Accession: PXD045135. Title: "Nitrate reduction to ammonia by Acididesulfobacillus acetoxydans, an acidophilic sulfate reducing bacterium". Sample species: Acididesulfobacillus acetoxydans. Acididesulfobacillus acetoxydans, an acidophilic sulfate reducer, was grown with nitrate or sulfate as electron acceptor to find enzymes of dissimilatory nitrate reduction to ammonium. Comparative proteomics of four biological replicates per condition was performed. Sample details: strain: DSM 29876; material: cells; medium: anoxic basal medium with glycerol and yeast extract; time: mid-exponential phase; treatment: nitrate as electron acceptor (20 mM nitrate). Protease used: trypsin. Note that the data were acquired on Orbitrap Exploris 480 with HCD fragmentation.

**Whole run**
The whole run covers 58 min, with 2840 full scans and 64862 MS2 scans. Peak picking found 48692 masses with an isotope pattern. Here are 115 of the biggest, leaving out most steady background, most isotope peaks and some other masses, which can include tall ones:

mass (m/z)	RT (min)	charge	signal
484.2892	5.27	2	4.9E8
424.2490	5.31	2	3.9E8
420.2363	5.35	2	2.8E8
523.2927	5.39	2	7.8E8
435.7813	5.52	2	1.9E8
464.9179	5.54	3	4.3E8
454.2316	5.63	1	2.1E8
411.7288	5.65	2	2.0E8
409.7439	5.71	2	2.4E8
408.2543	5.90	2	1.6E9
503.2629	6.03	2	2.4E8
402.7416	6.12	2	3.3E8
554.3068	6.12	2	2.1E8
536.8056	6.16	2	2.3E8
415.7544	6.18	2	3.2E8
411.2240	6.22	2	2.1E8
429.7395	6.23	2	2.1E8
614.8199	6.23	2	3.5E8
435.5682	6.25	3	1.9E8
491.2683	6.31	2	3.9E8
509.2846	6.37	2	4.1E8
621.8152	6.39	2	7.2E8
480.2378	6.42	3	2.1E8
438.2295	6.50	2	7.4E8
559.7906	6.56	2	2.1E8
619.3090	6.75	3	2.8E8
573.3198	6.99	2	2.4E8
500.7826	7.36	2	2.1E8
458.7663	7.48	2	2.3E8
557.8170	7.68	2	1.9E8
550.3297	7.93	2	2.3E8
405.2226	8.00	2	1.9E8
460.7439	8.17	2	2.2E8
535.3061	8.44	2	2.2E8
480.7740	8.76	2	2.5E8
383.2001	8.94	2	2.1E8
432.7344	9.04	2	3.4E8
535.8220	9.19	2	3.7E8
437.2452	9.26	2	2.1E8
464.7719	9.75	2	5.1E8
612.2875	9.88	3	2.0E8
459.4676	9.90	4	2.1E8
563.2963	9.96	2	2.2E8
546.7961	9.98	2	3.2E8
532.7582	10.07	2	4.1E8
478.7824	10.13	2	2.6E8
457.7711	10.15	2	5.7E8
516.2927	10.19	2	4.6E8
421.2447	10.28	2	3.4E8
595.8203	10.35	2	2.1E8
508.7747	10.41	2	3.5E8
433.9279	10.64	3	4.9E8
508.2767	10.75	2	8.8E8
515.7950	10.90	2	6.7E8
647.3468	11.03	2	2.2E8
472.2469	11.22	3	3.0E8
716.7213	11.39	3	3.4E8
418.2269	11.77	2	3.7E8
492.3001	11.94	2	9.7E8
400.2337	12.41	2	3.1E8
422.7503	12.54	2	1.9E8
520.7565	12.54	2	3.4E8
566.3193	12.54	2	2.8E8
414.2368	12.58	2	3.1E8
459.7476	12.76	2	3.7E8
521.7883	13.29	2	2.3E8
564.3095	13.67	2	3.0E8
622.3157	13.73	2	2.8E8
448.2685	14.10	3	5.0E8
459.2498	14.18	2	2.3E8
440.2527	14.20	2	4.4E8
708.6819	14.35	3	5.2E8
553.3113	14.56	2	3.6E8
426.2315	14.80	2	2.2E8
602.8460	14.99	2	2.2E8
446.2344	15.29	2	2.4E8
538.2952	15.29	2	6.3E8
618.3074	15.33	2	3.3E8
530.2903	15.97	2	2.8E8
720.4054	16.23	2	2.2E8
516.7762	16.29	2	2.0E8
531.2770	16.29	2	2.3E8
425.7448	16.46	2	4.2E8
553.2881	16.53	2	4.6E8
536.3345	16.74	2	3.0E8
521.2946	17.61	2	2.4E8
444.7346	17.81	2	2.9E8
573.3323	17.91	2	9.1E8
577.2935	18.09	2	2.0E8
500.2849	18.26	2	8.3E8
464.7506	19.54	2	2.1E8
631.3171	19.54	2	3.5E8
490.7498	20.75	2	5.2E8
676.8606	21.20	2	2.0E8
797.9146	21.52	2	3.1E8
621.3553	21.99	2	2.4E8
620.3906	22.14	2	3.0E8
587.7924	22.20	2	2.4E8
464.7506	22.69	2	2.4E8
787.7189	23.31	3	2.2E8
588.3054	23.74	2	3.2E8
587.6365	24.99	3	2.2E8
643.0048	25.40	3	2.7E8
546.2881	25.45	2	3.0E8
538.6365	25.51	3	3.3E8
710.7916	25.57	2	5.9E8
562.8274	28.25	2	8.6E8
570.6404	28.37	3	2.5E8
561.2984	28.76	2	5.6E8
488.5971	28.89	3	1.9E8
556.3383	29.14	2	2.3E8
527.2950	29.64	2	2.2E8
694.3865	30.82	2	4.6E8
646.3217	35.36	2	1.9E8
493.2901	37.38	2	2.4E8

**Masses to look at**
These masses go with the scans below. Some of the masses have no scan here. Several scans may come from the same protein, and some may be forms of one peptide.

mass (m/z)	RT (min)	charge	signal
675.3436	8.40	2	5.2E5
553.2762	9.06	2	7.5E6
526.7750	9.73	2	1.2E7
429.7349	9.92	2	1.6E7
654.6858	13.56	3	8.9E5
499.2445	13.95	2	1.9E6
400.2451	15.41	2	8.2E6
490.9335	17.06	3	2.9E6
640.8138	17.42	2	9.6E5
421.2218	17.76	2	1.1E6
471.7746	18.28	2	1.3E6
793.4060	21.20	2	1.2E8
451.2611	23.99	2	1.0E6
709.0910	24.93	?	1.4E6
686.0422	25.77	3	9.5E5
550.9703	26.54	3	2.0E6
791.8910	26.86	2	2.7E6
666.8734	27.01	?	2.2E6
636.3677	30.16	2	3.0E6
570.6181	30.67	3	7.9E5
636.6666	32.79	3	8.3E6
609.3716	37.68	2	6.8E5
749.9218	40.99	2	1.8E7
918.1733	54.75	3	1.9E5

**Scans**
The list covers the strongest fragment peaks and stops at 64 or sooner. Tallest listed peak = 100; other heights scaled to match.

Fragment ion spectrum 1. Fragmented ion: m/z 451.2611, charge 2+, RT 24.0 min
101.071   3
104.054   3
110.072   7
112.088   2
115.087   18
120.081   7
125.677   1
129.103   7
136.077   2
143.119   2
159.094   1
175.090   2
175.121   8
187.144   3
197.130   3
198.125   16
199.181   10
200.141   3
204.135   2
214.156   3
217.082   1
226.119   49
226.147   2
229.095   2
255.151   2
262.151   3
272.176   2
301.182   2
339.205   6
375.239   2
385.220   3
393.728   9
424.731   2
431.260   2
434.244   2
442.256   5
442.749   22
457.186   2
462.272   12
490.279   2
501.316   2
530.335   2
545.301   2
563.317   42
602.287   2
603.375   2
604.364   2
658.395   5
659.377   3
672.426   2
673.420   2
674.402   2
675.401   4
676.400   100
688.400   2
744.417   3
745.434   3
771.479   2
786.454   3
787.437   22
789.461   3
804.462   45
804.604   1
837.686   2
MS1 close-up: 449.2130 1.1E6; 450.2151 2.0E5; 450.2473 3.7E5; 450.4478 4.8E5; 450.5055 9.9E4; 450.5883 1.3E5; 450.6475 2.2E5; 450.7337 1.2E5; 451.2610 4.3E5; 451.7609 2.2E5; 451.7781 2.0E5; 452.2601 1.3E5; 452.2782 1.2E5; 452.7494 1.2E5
Peptide: PQLTSLSR, probability 99%
Protein: Citramalate synthase (DEACI_0065, A0A8S0VVG6)
Peak assignments: 175.121 y1, 262.151 y2, 375.239 y3, 462.272 y4, 563.317 y5, 676.400 y6, 804.462 y7, 226.119 b2, 339.205 b3, 545.301 y5-H2O, 658.395 y6-H2O, 659.377 y6-NH3, 786.454 y7-H2O, 787.437 y7-NH3, 393.728 y7-H2O 2+, 198.125 a2, 442.256 prec-H2O 2+, 442.749 prec-NH3 2+, 101.071 imm Q, 112.088 imm R-NH3

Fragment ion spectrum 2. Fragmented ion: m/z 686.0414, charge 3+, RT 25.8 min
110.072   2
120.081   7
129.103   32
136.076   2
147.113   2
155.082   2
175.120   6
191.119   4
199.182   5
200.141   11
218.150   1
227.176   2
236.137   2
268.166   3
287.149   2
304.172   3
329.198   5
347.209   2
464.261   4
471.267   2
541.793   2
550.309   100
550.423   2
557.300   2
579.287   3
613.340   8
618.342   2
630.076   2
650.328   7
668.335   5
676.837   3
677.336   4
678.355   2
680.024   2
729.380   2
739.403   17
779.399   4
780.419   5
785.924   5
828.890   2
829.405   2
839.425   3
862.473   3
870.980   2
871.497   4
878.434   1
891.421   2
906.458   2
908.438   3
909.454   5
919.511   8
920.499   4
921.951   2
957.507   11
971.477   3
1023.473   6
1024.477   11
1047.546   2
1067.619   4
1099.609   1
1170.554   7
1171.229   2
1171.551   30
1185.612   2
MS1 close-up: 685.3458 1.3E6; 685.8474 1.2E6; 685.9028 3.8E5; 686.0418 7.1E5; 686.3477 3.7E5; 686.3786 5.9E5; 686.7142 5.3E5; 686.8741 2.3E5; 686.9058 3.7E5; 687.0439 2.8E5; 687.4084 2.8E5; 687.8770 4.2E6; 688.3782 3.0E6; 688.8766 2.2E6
Peptide: FAPGILKDDPRVEQAMLR, probability 90%
Protein: Citramalate synthase (DEACI_0065, A0A8S0VVG6)
Peak assignments: 175.120 y1, 618.342 y5, 1099.609 y9, 550.309 y9 2+, 729.380 y12 2+, 785.924 y13 2+, 870.980 y15 2+, 919.511 y16 2+, 613.340 y16 3+, 957.507 b9, 541.793 y9-NH3 2+, 862.473 y15-NH3 2+, 191.119 a2, 268.166 int(PGI), 120.081 imm F
Looks chimeric with: AKFDETVDAAFR (2+), giving 200.141 b2, 347.209 b3, 464.261 y4, 579.287 y5, 1023.473 y9, 1170.554 y10

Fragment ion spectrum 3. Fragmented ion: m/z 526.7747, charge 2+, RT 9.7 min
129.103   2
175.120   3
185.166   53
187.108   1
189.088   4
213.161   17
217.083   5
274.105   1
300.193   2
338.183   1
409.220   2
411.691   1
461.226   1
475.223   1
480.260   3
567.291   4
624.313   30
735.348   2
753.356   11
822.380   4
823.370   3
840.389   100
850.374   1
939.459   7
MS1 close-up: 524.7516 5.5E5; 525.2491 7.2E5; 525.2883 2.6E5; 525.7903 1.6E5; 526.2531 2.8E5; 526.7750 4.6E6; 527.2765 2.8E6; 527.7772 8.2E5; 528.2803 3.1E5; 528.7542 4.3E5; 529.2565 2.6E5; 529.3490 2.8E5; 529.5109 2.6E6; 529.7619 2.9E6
Peptide: LVSEGSAAYR, probability 99%
Protein: Indole-3-glycerol phosphate synthase (trpC, A0A8S0WGQ3)
Peak assignments: 175.120 y1, 338.183 y2, 409.220 y3, 480.260 y4, 567.291 y5, 624.313 y6, 753.356 y7, 840.389 y8, 939.459 y9, 213.161 b2, 300.193 b3, 735.348 y7-H2O, 822.380 y8-H2O, 823.370 y8-NH3, 411.691 y8-H2O 2+, 461.226 y9-H2O 2+, 185.166 a2, 187.108 int(VS), 189.088 int(SE-CO), 217.083 int(SE), 274.105 int(SEG)

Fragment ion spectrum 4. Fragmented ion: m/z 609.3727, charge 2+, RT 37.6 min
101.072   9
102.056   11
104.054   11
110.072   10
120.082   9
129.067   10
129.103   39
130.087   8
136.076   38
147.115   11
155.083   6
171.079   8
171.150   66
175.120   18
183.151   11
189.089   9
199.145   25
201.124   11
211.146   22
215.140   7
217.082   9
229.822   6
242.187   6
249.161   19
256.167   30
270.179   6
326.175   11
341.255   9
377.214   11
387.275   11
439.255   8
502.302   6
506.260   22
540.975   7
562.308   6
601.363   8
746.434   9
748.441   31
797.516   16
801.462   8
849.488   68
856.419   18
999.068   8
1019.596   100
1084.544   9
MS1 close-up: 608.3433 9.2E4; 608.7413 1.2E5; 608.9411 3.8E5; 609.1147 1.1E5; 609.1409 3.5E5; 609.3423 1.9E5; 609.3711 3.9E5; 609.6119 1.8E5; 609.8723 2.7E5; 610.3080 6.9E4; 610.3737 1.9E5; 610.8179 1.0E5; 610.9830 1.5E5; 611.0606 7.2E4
Peptide: VVGLTFVDVLR, probability 99%
Protein: Succinate--CoA ligase [ADP-forming] subunit alpha (sucD, A0A8S0VX09)
Peak assignments: 175.120 y1, 387.275 y3, 502.302 y4, 748.441 y6, 849.488 y7, 1019.596 y9, 199.145 b2, 256.167 b3, 171.150 a2, 215.140 int(LT), 120.082 imm F

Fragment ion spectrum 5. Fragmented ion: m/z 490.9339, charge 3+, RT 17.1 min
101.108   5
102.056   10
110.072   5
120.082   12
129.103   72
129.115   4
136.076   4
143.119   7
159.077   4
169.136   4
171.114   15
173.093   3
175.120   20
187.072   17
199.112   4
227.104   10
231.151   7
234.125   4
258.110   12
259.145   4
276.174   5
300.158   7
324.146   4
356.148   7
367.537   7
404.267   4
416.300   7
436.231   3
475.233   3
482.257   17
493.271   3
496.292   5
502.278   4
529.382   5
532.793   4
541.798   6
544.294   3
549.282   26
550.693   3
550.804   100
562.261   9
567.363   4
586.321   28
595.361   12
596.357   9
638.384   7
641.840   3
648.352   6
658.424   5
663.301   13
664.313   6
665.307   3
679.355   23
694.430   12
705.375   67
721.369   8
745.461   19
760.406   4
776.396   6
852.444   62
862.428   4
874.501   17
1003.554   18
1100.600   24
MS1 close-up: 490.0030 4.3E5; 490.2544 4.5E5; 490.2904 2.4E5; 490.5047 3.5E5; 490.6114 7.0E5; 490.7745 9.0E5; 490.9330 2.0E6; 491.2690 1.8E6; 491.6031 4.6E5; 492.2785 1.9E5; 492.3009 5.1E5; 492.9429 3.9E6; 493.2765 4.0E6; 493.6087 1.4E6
Peptide: IGEAPEESEILKR, probability 99%
Protein: Citramalate synthase (DEACI_0065, A0A8S0VVG6)
Peak assignments: 175.120 y1, 416.300 y3, 529.382 y4, 658.424 y5, 745.461 y6, 874.501 y7, 1003.554 y8, 502.278 y8 2+, 1100.600 y9, 550.804 y9 2+, 586.321 y10 2+, 679.355 y12 2+, 171.114 b2, 300.158 b3, 493.271 y8-H2O 2+, 541.798 y9-H2O 2+, 641.840 y11-H2O 2+, 143.119 a2, 258.110 int(GEA), 356.148 int(PEE), 101.108 imm K, 102.056 imm E, 129.115 imm R
Looks chimeric with: ERPLVVLTSNGER (3+), giving 496.292 b4, 562.261 y5, 595.361 b5, 694.430 b6, 776.396 y7

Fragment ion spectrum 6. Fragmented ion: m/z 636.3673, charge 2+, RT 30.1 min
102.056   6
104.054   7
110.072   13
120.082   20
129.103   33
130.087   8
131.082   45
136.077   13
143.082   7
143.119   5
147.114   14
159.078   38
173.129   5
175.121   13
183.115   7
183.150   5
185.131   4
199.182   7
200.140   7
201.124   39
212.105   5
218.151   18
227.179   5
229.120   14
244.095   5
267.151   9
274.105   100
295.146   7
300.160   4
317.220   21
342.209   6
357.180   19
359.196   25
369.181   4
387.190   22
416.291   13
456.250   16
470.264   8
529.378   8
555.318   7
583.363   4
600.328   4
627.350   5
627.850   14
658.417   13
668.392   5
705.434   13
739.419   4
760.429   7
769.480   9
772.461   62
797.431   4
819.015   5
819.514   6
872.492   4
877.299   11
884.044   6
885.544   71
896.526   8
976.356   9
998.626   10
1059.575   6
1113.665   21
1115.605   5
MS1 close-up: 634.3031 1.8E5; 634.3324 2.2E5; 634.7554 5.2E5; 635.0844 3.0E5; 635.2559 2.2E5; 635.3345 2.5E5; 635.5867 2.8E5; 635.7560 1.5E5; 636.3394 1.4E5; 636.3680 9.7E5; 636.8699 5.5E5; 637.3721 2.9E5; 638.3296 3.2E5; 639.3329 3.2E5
Peptide: SADILNEIVVAK, probability 99%
Protein: Indole-3-glycerol phosphate synthase (trpC, A0A8S0WGQ3)
Peak assignments: 147.114 y1, 218.151 y2, 317.220 y3, 416.291 y4, 529.378 y5, 658.417 y6, 772.461 y7, 885.544 y8, 998.626 y9, 1113.665 y10, 159.078 b2, 274.105 b3, 387.190 b4, 129.103 y1-H2O, 130.087 y1-NH3, 200.140 y2-H2O, 201.124 y2-NH3, 369.181 b4-H2O, 131.082 a2, 359.196 a4, 627.850 prec-NH3 2+, 199.182 int(IL-CO), 227.179 int(IL), 229.120 int(DI), 244.095 int(NE), 300.160 int(ADI), 357.180 int(LNE), 456.250 int(DILN), 470.264 int(ILNE), 102.056 imm E

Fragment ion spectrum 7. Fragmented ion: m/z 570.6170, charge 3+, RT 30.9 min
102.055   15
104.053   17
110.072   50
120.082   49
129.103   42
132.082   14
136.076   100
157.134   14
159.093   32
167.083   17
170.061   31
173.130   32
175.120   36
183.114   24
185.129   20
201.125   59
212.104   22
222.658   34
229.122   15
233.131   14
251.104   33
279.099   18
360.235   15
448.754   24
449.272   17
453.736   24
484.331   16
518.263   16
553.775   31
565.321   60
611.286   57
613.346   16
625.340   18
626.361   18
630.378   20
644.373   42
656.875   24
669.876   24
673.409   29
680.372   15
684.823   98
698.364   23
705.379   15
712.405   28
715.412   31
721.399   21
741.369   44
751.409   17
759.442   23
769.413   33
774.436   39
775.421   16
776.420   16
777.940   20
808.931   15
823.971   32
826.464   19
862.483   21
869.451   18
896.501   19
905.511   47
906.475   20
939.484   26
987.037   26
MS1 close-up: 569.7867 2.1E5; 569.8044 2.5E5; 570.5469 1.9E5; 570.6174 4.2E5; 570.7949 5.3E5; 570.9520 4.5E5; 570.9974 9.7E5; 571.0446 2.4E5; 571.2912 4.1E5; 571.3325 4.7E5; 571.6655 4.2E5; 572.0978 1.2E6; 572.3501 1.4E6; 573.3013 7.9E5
Peptide: EVIFDAEHFFDGRK, probability 99%
Protein: Citramalate synthase (DEACI_0065, A0A8S0VVG6)
Peak assignments: 360.235 y3, 769.413 y6, 906.475 y7, 453.736 y7 2+, 518.263 y8 2+, 553.775 y9 2+, 611.286 y10 2+, 684.823 y11 2+, 741.369 y12 2+, 229.122 b2, 129.103 y1-H2O, 751.409 y6-H2O, 102.055 a1, 201.125 a2, 110.072 imm H, 120.082 imm F

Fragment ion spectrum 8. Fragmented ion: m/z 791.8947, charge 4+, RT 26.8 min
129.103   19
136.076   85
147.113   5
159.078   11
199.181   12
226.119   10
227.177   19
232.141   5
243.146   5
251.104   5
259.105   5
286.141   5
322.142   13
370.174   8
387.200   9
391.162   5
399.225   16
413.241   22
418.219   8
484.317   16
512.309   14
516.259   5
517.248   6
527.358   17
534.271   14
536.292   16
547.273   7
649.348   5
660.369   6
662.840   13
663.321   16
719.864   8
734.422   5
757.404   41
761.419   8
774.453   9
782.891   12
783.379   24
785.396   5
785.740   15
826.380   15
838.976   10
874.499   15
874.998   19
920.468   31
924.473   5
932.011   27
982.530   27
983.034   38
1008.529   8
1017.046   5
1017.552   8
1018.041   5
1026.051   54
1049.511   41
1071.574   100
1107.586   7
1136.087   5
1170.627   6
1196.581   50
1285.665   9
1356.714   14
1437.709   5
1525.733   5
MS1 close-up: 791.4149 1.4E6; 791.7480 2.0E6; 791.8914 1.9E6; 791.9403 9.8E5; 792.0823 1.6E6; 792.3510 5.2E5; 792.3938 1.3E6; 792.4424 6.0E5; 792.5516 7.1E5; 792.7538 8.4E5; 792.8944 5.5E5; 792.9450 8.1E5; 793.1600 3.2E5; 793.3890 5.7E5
Peptide: no reliable match

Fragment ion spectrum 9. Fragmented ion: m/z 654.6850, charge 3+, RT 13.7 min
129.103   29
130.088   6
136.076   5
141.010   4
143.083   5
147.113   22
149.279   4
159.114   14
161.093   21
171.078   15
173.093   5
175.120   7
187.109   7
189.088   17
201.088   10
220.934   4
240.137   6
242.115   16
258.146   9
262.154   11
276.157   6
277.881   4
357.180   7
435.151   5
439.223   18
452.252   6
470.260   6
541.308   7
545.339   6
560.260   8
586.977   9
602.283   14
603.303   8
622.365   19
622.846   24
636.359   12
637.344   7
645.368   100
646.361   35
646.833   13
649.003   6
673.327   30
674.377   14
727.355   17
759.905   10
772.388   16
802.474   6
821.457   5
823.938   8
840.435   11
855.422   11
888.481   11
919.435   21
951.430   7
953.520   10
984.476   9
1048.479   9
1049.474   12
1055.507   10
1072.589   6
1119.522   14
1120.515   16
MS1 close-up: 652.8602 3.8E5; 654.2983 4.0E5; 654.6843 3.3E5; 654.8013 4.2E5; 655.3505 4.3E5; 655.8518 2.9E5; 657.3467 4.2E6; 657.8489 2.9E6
Peptide: SVEKGKMEAAEKEAVLSR, probability 90%
Protein: 3-hydroxybutyryl-CoA dehydrogenase (DEACI_1117, A0A8S0WMD1)
Peak assignments: 175.120 y1, 262.154 y2, 545.339 y5, 674.377 y6, 802.474 y7, 759.905 y14 2+, 823.938 y15 2+, 888.481 y16 2+, 187.109 b2, 159.114 a2, 649.003 prec-NH3 3+
Looks chimeric with: TSAEM(+15.99)VAYYEK (2+), giving 147.113 y1, 189.088 b2, 276.157 y2, 439.223 y3, 602.283 y4, 673.327 y5, 772.388 y6, 919.435 y7

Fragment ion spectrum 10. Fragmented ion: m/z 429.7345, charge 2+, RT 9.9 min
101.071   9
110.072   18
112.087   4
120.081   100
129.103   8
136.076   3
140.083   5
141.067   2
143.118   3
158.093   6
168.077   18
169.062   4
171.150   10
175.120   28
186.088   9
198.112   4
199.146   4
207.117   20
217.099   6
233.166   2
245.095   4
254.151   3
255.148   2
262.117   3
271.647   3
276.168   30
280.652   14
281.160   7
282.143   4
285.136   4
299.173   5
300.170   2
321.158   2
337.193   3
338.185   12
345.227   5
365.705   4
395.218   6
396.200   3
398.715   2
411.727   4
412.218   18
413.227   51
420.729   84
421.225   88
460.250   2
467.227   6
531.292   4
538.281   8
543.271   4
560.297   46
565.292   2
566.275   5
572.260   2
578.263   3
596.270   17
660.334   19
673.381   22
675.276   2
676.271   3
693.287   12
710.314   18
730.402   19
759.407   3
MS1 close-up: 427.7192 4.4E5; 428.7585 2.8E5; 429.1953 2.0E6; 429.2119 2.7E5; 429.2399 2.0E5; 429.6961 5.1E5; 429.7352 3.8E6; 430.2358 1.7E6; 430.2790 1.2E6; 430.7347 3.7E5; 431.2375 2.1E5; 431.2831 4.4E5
Peptide: QGLFHTR, probability 99%
Protein: Succinate--CoA ligase [ADP-forming] subunit alpha (sucD, A0A8S0VX09)
Peak assignments: 175.120 y1, 276.168 y2, 413.227 y3, 560.297 y4, 280.652 y4 2+, 673.381 y5, 337.193 y5 2+, 730.402 y6, 365.705 y6 2+, 186.088 b2, 299.173 b3, 395.218 y3-H2O, 396.200 y3-NH3, 543.271 y4-NH3, 271.647 y4-H2O 2+, 168.077 b2-H2O, 169.062 b2-NH3, 281.160 b3-H2O, 282.143 b3-NH3, 565.292 b5-H2O, 566.275 b5-NH3, 101.071 a1, 158.093 a2, 420.729 prec-H2O 2+, 421.225 prec-NH3 2+, 285.136 int(FH), 110.072 imm H, 112.087 imm R-NH3, 120.081 imm F

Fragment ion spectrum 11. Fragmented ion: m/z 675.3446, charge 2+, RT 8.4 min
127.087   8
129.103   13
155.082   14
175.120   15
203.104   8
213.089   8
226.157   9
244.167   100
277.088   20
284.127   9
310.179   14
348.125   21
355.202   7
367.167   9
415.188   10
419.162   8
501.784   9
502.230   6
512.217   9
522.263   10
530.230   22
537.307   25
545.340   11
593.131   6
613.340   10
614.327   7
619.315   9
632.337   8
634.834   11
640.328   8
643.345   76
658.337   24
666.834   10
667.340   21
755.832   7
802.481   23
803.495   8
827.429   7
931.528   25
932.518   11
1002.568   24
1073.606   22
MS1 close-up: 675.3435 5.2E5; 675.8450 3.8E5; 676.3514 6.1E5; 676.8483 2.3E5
Against scan 9, the neutral mass is about 612.36 Da lighter. Shared peaks include scan 9's y1, y5 and y7.
Peptide: M(+15.99)EAAEKEAVLSR, probability 99%
Protein: 3-hydroxybutyryl-CoA dehydrogenase (DEACI_1117, A0A8S0WMD1)
Peak assignments: 175.120 y1, 545.340 y5, 802.481 y7, 931.528 y8, 1002.568 y9, 501.784 y9 2+, 1073.606 y10, 537.307 y10 2+, 277.088 b2, 348.125 b3, 419.162 b4, 213.089 b2-CH4SO, 284.127 b3-CH4SO, 643.345 prec-CH4SO 2+, 666.834 prec-NH3 2+

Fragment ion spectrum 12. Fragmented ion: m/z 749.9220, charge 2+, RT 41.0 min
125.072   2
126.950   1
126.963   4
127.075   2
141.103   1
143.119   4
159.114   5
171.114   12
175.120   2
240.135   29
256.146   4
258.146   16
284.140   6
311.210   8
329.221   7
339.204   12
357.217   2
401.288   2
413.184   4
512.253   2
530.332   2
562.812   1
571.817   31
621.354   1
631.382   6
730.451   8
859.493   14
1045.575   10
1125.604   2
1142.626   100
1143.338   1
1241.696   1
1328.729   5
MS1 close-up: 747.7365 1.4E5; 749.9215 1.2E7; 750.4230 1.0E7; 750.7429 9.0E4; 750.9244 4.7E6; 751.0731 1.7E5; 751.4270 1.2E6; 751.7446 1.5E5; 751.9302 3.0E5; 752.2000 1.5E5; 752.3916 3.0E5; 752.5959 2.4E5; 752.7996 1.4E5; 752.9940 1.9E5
Peptide: VASVPWEVTELLR, probability 99%
Protein: Succinate--CoA ligase [ADP-forming] subunit alpha (sucD, A0A8S0VX09)
Peak assignments: 175.120 y1, 401.288 y3, 530.332 y4, 631.382 y5, 730.451 y6, 859.493 y7, 1045.575 y8, 1142.626 y9, 571.817 y9 2+, 1241.696 y10, 621.354 y10 2+, 1328.729 y11, 171.114 b2, 258.146 b3, 357.217 b4, 1125.604 y9-NH3, 562.812 y9-H2O 2+, 240.135 b3-H2O, 339.204 b4-H2O, 143.119 a2, 329.221 a4, 256.146 int(PW-CO), 284.140 int(PW), 413.184 int(PWE), 512.253 int(VPWE)

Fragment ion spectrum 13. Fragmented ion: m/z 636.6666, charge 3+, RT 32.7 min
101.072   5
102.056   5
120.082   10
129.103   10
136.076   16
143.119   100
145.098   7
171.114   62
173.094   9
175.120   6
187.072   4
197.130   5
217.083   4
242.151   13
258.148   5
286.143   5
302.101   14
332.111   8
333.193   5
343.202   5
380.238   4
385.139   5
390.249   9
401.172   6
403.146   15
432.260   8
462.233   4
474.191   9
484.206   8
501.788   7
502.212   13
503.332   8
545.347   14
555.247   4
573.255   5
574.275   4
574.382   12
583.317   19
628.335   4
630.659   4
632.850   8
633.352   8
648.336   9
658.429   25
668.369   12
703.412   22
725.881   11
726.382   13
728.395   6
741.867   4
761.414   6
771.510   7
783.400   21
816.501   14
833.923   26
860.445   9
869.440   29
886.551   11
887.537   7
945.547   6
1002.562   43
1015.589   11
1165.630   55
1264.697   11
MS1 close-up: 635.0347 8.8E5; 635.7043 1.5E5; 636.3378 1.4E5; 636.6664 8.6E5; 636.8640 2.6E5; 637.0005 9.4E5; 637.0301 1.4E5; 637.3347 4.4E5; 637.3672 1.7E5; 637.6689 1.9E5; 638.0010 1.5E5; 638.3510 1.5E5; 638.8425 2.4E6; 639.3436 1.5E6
Peptide: GLATDDAVYGEIEALSRK, probability 99%
Protein: 3-hydroxybutyryl-CoA dehydrogenase (DEACI_1117, A0A8S0WMD1)
Peak assignments: 390.249 y3, 503.332 y4, 703.412 y6, 816.501 y7, 945.547 y8, 1002.562 y9, 501.788 y9 2+, 1165.630 y10, 583.317 y10 2+, 1264.697 y11, 632.850 y11 2+, 668.369 y12 2+, 725.881 y13 2+, 783.400 y14 2+, 833.923 y15 2+, 869.440 y16 2+, 171.114 b2, 242.151 b3, 343.202 b4, 573.255 b6, 129.103 y1-H2O, 860.445 y16-H2O 2+, 555.247 b6-H2O, 143.119 a2, 630.659 prec-H2O 3+, 145.098 int(AT-CO), 173.094 int(AT), 187.072 int(DA), 217.083 int(TD), 286.143 int(DAV), 302.101 int(DDA), 332.111 int(TDD), 401.172 int(DDAV), 403.146 int(ATDD), 102.056 imm E, 136.076 imm Y, 633.352 y11 2+ M+1, 726.382 y13 2+ M+1
Looks chimeric with: SGIEDIIIVTGR (2+), giving 175.120 y1, 258.148 b3, 432.260 y4, 545.347 y5, 658.429 y6, 771.510 y7, 1015.589 y9

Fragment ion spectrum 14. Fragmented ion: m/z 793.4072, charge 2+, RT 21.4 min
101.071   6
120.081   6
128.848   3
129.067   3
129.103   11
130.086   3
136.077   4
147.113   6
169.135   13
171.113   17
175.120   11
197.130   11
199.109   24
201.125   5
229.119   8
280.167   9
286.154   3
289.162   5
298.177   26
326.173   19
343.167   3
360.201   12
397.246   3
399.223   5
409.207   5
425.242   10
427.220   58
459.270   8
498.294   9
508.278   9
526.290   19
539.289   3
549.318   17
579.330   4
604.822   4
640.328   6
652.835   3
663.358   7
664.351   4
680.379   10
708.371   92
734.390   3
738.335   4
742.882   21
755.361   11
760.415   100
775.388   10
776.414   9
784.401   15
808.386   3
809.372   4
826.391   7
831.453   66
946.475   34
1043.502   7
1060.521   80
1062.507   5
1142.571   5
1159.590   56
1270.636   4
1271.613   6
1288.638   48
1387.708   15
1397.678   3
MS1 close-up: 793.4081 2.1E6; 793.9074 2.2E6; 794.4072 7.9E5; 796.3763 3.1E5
Peptide: TPVEVNDAPGFVANR, probability 99%
Protein: 3-hydroxybutyryl-CoA dehydrogenase (DEACI_1117, A0A8S0WMD1)
Peak assignments: 175.120 y1, 289.162 y2, 360.201 y3, 459.270 y4, 663.358 y6, 760.415 y7, 831.453 y8, 946.475 y9, 1060.521 y10, 1159.590 y11, 1288.638 y12, 1387.708 y13, 742.882 y14 2+, 199.109 b2, 298.177 b3, 427.220 b4, 526.290 b5, 640.328 b6, 755.361 b7, 826.391 b8, 1043.502 y10-NH3, 1142.571 y11-NH3, 1270.636 y12-H2O, 1271.613 y12-NH3, 280.167 b3-H2O, 409.207 b4-H2O, 508.278 b5-H2O, 738.335 b7-NH3, 808.386 b8-H2O, 809.372 b8-NH3, 171.113 a2, 399.223 a4, 498.294 a5, 784.401 prec-H2O 2+, 169.135 int(PV-CO), 197.130 int(PV), 201.125 int(VE-CO), 229.119 int(VE), 326.173 int(PVE), 425.242 int(PVEV), 120.081 imm F

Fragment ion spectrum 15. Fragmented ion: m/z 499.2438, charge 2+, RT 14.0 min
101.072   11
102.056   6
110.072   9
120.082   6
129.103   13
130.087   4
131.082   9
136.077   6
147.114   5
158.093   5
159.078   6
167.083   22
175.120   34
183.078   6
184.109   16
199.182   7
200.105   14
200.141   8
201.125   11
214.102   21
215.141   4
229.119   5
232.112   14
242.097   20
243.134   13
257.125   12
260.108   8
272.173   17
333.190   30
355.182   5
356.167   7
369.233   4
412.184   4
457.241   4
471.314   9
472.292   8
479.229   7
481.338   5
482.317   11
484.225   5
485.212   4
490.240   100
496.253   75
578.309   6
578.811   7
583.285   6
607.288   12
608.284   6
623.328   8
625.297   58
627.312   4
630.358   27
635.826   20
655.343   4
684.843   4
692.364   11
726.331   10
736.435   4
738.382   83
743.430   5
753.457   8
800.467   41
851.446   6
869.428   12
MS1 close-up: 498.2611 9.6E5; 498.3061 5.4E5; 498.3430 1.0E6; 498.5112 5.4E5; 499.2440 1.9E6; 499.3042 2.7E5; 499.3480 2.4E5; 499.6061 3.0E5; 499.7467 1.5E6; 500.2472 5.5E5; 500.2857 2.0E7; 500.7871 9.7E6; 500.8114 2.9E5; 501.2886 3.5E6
Peptide: QMLEYGTR, probability 99%
Protein: Succinate--CoA ligase [ADP-forming] subunit alpha (sucD, A0A8S0VX09)
Peak assignments: 175.120 y1, 333.190 y3, 496.253 y4, 625.297 y5, 738.382 y6, 869.428 y7, 260.108 b2, 158.093 y1-NH3, 479.229 y4-NH3, 607.288 y5-H2O, 242.097 b2-H2O, 355.182 b3-H2O, 356.167 b3-NH3, 484.225 b4-H2O, 485.212 b4-NH3, 101.072 a1, 232.112 a2, 490.240 prec-H2O 2+, 131.082 int(GT-CO), 159.078 int(GT), 215.141 int(LE-CO), 243.134 int(LE), 102.056 imm E, 136.077 imm Y

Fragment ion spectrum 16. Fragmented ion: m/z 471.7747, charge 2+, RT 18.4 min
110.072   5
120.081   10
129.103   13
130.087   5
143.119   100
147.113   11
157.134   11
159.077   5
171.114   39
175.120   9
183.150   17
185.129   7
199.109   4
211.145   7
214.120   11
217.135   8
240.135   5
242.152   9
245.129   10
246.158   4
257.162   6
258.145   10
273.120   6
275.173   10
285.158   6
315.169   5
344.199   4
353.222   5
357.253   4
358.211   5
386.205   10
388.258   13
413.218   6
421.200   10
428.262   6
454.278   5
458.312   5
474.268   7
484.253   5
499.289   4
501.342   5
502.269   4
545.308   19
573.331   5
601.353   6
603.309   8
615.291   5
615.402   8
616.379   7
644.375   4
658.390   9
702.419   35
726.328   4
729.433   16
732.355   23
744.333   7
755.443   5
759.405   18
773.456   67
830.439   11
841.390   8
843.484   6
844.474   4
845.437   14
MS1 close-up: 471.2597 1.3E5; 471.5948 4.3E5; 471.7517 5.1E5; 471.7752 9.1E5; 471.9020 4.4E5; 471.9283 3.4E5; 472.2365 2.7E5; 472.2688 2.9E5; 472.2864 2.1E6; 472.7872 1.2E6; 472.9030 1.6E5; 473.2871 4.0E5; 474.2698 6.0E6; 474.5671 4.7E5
Peptide: none found

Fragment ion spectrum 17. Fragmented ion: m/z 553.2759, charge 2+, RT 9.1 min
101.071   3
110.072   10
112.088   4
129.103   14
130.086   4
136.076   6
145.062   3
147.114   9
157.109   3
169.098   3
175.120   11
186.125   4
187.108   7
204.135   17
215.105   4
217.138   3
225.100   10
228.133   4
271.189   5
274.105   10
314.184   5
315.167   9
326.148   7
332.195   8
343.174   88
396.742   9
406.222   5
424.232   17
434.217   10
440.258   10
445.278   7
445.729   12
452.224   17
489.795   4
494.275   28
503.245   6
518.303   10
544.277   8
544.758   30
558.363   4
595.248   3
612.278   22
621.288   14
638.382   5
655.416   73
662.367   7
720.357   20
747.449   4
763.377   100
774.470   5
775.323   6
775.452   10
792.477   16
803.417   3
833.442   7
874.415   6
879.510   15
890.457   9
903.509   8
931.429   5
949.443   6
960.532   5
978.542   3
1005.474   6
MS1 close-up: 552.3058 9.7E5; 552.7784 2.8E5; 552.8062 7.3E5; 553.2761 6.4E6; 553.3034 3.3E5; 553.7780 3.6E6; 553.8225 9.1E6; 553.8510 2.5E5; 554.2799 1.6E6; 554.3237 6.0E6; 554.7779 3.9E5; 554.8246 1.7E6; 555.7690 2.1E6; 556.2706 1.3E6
Peptide: RADPGDYVGR, probability 99%
Protein: Indole-3-glycerol phosphate synthase (trpC, A0A8S0WGQ3)
Peak assignments: 175.120 y1, 494.275 y4, 763.377 y7, 949.443 y9, 343.174 b3, 612.278 b6, 874.415 b8, 931.429 b9, 157.109 y1-H2O, 314.184 y3-NH3, 326.148 b3-NH3, 595.248 b6-NH3, 544.758 prec-NH3 2+, 112.088 imm R-NH3, 136.076 imm Y
Looks chimeric with: AGVSHPLLQGK (2+), giving 147.114 y1, 204.135 y2, 228.133 b3, 315.167 b4, 332.195 y3, 445.278 y4, 452.224 b5, 558.363 y5, 655.416 y6, 662.367 b7, 775.452 b8, 792.477 y7, 879.510 y8, 903.509 b9, 960.532 b10

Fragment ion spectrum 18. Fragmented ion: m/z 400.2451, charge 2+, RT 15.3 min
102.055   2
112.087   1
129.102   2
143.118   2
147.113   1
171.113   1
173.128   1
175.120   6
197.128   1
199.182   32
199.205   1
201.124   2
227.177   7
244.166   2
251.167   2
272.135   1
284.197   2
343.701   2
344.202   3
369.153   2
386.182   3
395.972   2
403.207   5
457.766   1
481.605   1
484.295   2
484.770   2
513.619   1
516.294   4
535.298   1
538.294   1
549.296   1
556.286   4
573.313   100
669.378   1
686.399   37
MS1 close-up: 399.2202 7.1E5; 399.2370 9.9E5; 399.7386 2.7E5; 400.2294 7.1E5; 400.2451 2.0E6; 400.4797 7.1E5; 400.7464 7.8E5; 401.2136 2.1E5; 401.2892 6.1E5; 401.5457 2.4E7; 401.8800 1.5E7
Peptide: ILGINNR, probability 99%
Protein: Indole-3-glycerol phosphate synthase (trpC, A0A8S0WGQ3)
Peak assignments: 175.120 y1, 403.207 y3, 516.294 y4, 573.313 y5, 686.399 y6, 343.701 y6 2+, 227.177 b2, 284.197 b3, 272.135 y2-NH3, 386.182 y3-NH3, 556.286 y5-NH3, 199.182 a2, 143.118 int(LG-CO), 171.113 int(LG), 112.087 imm R-NH3

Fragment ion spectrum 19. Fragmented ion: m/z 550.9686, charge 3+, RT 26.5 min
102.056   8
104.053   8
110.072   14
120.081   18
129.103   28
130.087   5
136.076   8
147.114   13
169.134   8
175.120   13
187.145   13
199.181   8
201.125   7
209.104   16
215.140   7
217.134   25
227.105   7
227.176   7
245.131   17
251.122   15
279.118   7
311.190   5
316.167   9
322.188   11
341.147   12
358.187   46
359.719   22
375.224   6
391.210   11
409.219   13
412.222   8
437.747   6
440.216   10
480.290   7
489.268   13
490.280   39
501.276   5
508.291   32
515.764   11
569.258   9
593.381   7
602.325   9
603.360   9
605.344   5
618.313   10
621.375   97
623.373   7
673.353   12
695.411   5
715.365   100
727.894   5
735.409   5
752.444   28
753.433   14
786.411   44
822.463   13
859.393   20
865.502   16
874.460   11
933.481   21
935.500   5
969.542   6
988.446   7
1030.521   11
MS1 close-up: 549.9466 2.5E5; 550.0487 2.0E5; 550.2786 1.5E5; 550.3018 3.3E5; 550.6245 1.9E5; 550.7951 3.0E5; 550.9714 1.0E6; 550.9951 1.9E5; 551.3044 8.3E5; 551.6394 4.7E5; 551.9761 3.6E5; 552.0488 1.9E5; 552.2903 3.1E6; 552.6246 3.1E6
Peptide: AHISVLPFAPENVEK, probability 99%
Protein: UDP-N-acetylmuramate--L-alanine ligase (murC, A0A8S0W226)
Peak assignments: 147.114 y1, 375.224 y3, 489.268 y4, 618.313 y5, 715.365 y6, 358.187 y6 2+, 786.411 y7, 933.481 y8, 1030.521 y9, 515.764 y9 2+, 209.104 b2, 322.188 b3, 409.219 b4, 508.291 b5, 621.375 b6, 311.190 b6 2+, 359.719 b7 2+, 865.502 b8, 129.103 y1-H2O, 130.087 y1-NH3, 391.210 b4-H2O, 490.280 b5-H2O, 603.360 b6-H2O, 593.381 a6, 201.125 int(IS), 217.134 int(PF-CO), 227.105 int(PE), 245.131 int(PF), 316.167 int(PFA), 341.147 int(PEN), 440.216 int(PENV), 569.258 int(PENVE), 102.056 imm E, 110.072 imm H, 120.081 imm F

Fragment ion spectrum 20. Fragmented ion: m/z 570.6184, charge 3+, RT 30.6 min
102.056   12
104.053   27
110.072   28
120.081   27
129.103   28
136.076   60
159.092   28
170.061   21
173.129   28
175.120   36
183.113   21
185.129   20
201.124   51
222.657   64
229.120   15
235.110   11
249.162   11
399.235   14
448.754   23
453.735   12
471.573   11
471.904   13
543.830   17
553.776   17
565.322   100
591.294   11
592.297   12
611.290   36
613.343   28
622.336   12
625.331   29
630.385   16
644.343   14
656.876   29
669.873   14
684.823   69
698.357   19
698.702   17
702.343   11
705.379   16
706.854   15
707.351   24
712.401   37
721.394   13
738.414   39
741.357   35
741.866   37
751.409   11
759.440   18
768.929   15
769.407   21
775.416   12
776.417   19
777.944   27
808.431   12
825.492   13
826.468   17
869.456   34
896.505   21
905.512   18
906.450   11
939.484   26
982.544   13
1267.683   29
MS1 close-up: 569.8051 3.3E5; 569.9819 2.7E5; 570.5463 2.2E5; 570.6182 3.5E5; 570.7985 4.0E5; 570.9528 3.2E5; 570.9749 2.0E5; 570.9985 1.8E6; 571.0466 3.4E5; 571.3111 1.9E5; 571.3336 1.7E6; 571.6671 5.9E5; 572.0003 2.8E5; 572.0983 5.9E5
The same precursor as scan 7 and at about the same time. Shared peaks include that scan's b2, y6, y7 2+, y9 2+, y10 2+ and y11 2+.
Peptide: EVIFDAEHFFDGRK, probability 99%
Protein: Citramalate synthase (DEACI_0065, A0A8S0VVG6)
Peak assignments: 622.336 y5, 769.407 y6, 453.735 y7 2+, 553.776 y9 2+, 611.290 y10 2+, 684.823 y11 2+, 229.120 b2, 129.103 y1-H2O, 102.056 a1, 201.124 a2, 110.072 imm H, 120.081 imm F
Looks chimeric with: RLEPELMLVADRLR (3+), giving 175.120 y1, 399.235 b3, 625.331 b5, 738.414 b6, 869.456 b7, 982.544 b8, 1267.683 b11

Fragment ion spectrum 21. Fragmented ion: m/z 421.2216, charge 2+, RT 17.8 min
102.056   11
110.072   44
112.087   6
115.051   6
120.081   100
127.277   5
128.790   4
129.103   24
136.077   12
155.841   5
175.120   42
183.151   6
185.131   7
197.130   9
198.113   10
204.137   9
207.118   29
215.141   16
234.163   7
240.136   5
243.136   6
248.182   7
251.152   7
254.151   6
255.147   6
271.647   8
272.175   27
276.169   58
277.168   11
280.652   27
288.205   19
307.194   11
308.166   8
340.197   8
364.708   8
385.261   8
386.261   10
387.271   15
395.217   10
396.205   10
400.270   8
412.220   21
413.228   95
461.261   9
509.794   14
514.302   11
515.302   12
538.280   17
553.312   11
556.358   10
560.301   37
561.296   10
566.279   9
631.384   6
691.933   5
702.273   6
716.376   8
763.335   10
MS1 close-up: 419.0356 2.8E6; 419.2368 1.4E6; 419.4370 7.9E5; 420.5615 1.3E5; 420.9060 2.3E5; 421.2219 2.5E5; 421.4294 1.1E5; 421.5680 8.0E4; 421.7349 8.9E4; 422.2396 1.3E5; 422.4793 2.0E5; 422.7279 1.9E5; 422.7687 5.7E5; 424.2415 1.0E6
Against scan 10, this peptide measures about 17.03 Da lighter. Recurring here: that scan's y1, y2, y3, y4 and y4 2+.
Peptide: (-17.03)-QGLFHTR, probability 95%
Protein: Succinate--CoA ligase [ADP-forming] subunit alpha (sucD, A0A8S0VX09)
Peak assignments: 175.120 y1, 276.169 y2, 413.228 y3, 560.301 y4, 280.652 y4 2+, 566.279 b5, 395.217 y3-H2O, 396.205 y3-NH3, 271.647 y4-H2O 2+, 254.151 a3, 538.280 a5, 412.220 prec-H2O 2+, 110.072 imm H, 112.087 imm R-NH3, 120.081 imm F

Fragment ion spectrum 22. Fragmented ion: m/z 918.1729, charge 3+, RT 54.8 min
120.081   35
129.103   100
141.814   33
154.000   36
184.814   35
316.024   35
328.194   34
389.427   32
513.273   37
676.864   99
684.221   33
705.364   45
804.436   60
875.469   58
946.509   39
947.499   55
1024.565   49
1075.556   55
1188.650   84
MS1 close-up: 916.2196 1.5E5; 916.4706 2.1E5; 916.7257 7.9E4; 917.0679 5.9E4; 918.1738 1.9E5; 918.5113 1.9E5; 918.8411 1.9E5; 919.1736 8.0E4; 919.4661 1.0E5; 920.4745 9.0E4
Peptide: LKPSVALEDAAAADLVIEAAVENMAIK, probability 90%
Protein: 3-hydroxybutyryl-CoA dehydrogenase (DEACI_1117, A0A8S0WMD1)
Peak assignments: 705.364 y6, 804.436 y7, 875.469 y8, 946.509 y9, 1075.556 y10, 1188.650 y11, 1024.565 b10, 676.864 b14 2+, 129.103 y1-H2O

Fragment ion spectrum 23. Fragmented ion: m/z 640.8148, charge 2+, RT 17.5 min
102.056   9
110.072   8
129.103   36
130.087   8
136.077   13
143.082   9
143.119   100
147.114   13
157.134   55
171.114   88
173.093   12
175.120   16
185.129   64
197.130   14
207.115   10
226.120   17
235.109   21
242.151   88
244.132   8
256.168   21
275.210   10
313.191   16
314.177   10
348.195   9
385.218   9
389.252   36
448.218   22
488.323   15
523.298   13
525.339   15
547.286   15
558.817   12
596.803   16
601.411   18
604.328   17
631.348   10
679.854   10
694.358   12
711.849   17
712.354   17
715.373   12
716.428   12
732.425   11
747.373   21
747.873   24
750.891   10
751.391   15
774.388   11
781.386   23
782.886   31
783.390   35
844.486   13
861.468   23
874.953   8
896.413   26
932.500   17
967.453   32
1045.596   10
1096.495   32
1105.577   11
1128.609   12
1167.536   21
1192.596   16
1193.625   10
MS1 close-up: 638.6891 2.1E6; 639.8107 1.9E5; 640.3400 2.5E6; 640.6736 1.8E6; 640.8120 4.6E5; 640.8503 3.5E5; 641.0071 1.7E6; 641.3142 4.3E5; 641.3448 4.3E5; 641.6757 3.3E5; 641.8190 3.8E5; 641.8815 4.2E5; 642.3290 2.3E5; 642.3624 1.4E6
Peptide: IAEADSFVGTDR, probability 99%
Protein: N-acetylglucosamine-6-phosphate deacetylase (DEACI_1404, A0A8S0WX56)
Peak assignments: 175.120 y1, 448.218 y4, 547.286 y5, 694.358 y6, 781.386 y7, 896.413 y8, 967.453 y9, 1096.495 y10, 1167.536 y11, 185.129 b2, 314.177 b3, 157.134 a2, 102.056 imm E
Looks chimeric with: GLALAATESNM(+15.99)QDLVNKK (3+), giving 147.114 y1, 171.114 b2, 242.151 b3, 275.210 y2, 389.252 y3, 488.323 y4, 601.411 y5, 1105.577 y9

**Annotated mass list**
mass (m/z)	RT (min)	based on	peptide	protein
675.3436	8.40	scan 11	M(+15.99)EAAEKEAVLSR	3-hydroxybutyryl-CoA dehydrogenase (A0A8S0WMD1)
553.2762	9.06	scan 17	RADPGDYVGR	trpC
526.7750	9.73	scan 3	LVSEGSAAYR	trpC
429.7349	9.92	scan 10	QGLFHTR	sucD
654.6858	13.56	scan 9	SVEKGKMEAAEKEAVLSR	3-hydroxybutyryl-CoA dehydrogenase (A0A8S0WMD1)
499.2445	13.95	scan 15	QMLEYGTR	sucD
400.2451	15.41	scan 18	ILGINNR	trpC
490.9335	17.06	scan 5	IGEAPEESEILKR	Citramalate synthase (A0A8S0VVG6)
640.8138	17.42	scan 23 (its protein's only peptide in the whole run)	IAEADSFVGTDR	N-acetylglucosamine-6-phosphate deacetylase (A0A8S0WX56) (rests on one peptide)
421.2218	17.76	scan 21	(-17.03)-QGLFHTR	sucD
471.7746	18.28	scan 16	unlabelled	-
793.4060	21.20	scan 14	TPVEVNDAPGFVANR	3-hydroxybutyryl-CoA dehydrogenase (A0A8S0WMD1)
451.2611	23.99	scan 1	PQLTSLSR	Citramalate synthase (A0A8S0VVG6)
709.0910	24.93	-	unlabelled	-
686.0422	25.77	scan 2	FAPGILKDDPRVEQAMLR	Citramalate synthase (A0A8S0VVG6)
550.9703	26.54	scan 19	AHISVLPFAPENVEK	murC
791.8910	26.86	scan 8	unlabelled	-
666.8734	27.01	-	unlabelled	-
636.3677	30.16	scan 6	SADILNEIVVAK	trpC
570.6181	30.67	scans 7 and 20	EVIFDAEHFFDGRK	Citramalate synthase (A0A8S0VVG6)
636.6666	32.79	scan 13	GLATDDAVYGEIEALSRK	3-hydroxybutyryl-CoA dehydrogenase (A0A8S0WMD1)
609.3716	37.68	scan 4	VVGLTFVDVLR	sucD
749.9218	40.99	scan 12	VASVPWEVTELLR	sucD
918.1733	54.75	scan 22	LKPSVALEDAAAADLVIEAAVENMAIK	3-hydroxybutyryl-CoA dehydrogenase (A0A8S0WMD1)

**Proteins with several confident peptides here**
- Scans 1, 2, 5, 7 and 20: 4 peptides of Citramalate synthase (DEACI_0065, A0A8S0VVG6). These scans cover residues 140-152, 200-213, 328-335 and 407-424 of its 585 residues.
- Scans 3, 6, 17 and 18: 4 peptides of Indole-3-glycerol phosphate synthase (trpC, A0A8S0WGQ3). These scans cover residues 2-13, 183-189 and 246-265 of its 268 residues.
- Scans 4, 10, 12, 15 and 21: 4 peptides of Succinate--CoA ligase [ADP-forming] subunit alpha (sucD, A0A8S0VX09). These scans cover residues 20-34, 183-193 and 272-284 of its 309 residues.
- Scans 9, 11, 13, 14 and 22: 5 peptides of 3-hydroxybutyryl-CoA dehydrogenase (DEACI_1117, A0A8S0WMD1). These scans cover residues 51-95, 154-171 and 175-189 of its 279 residues.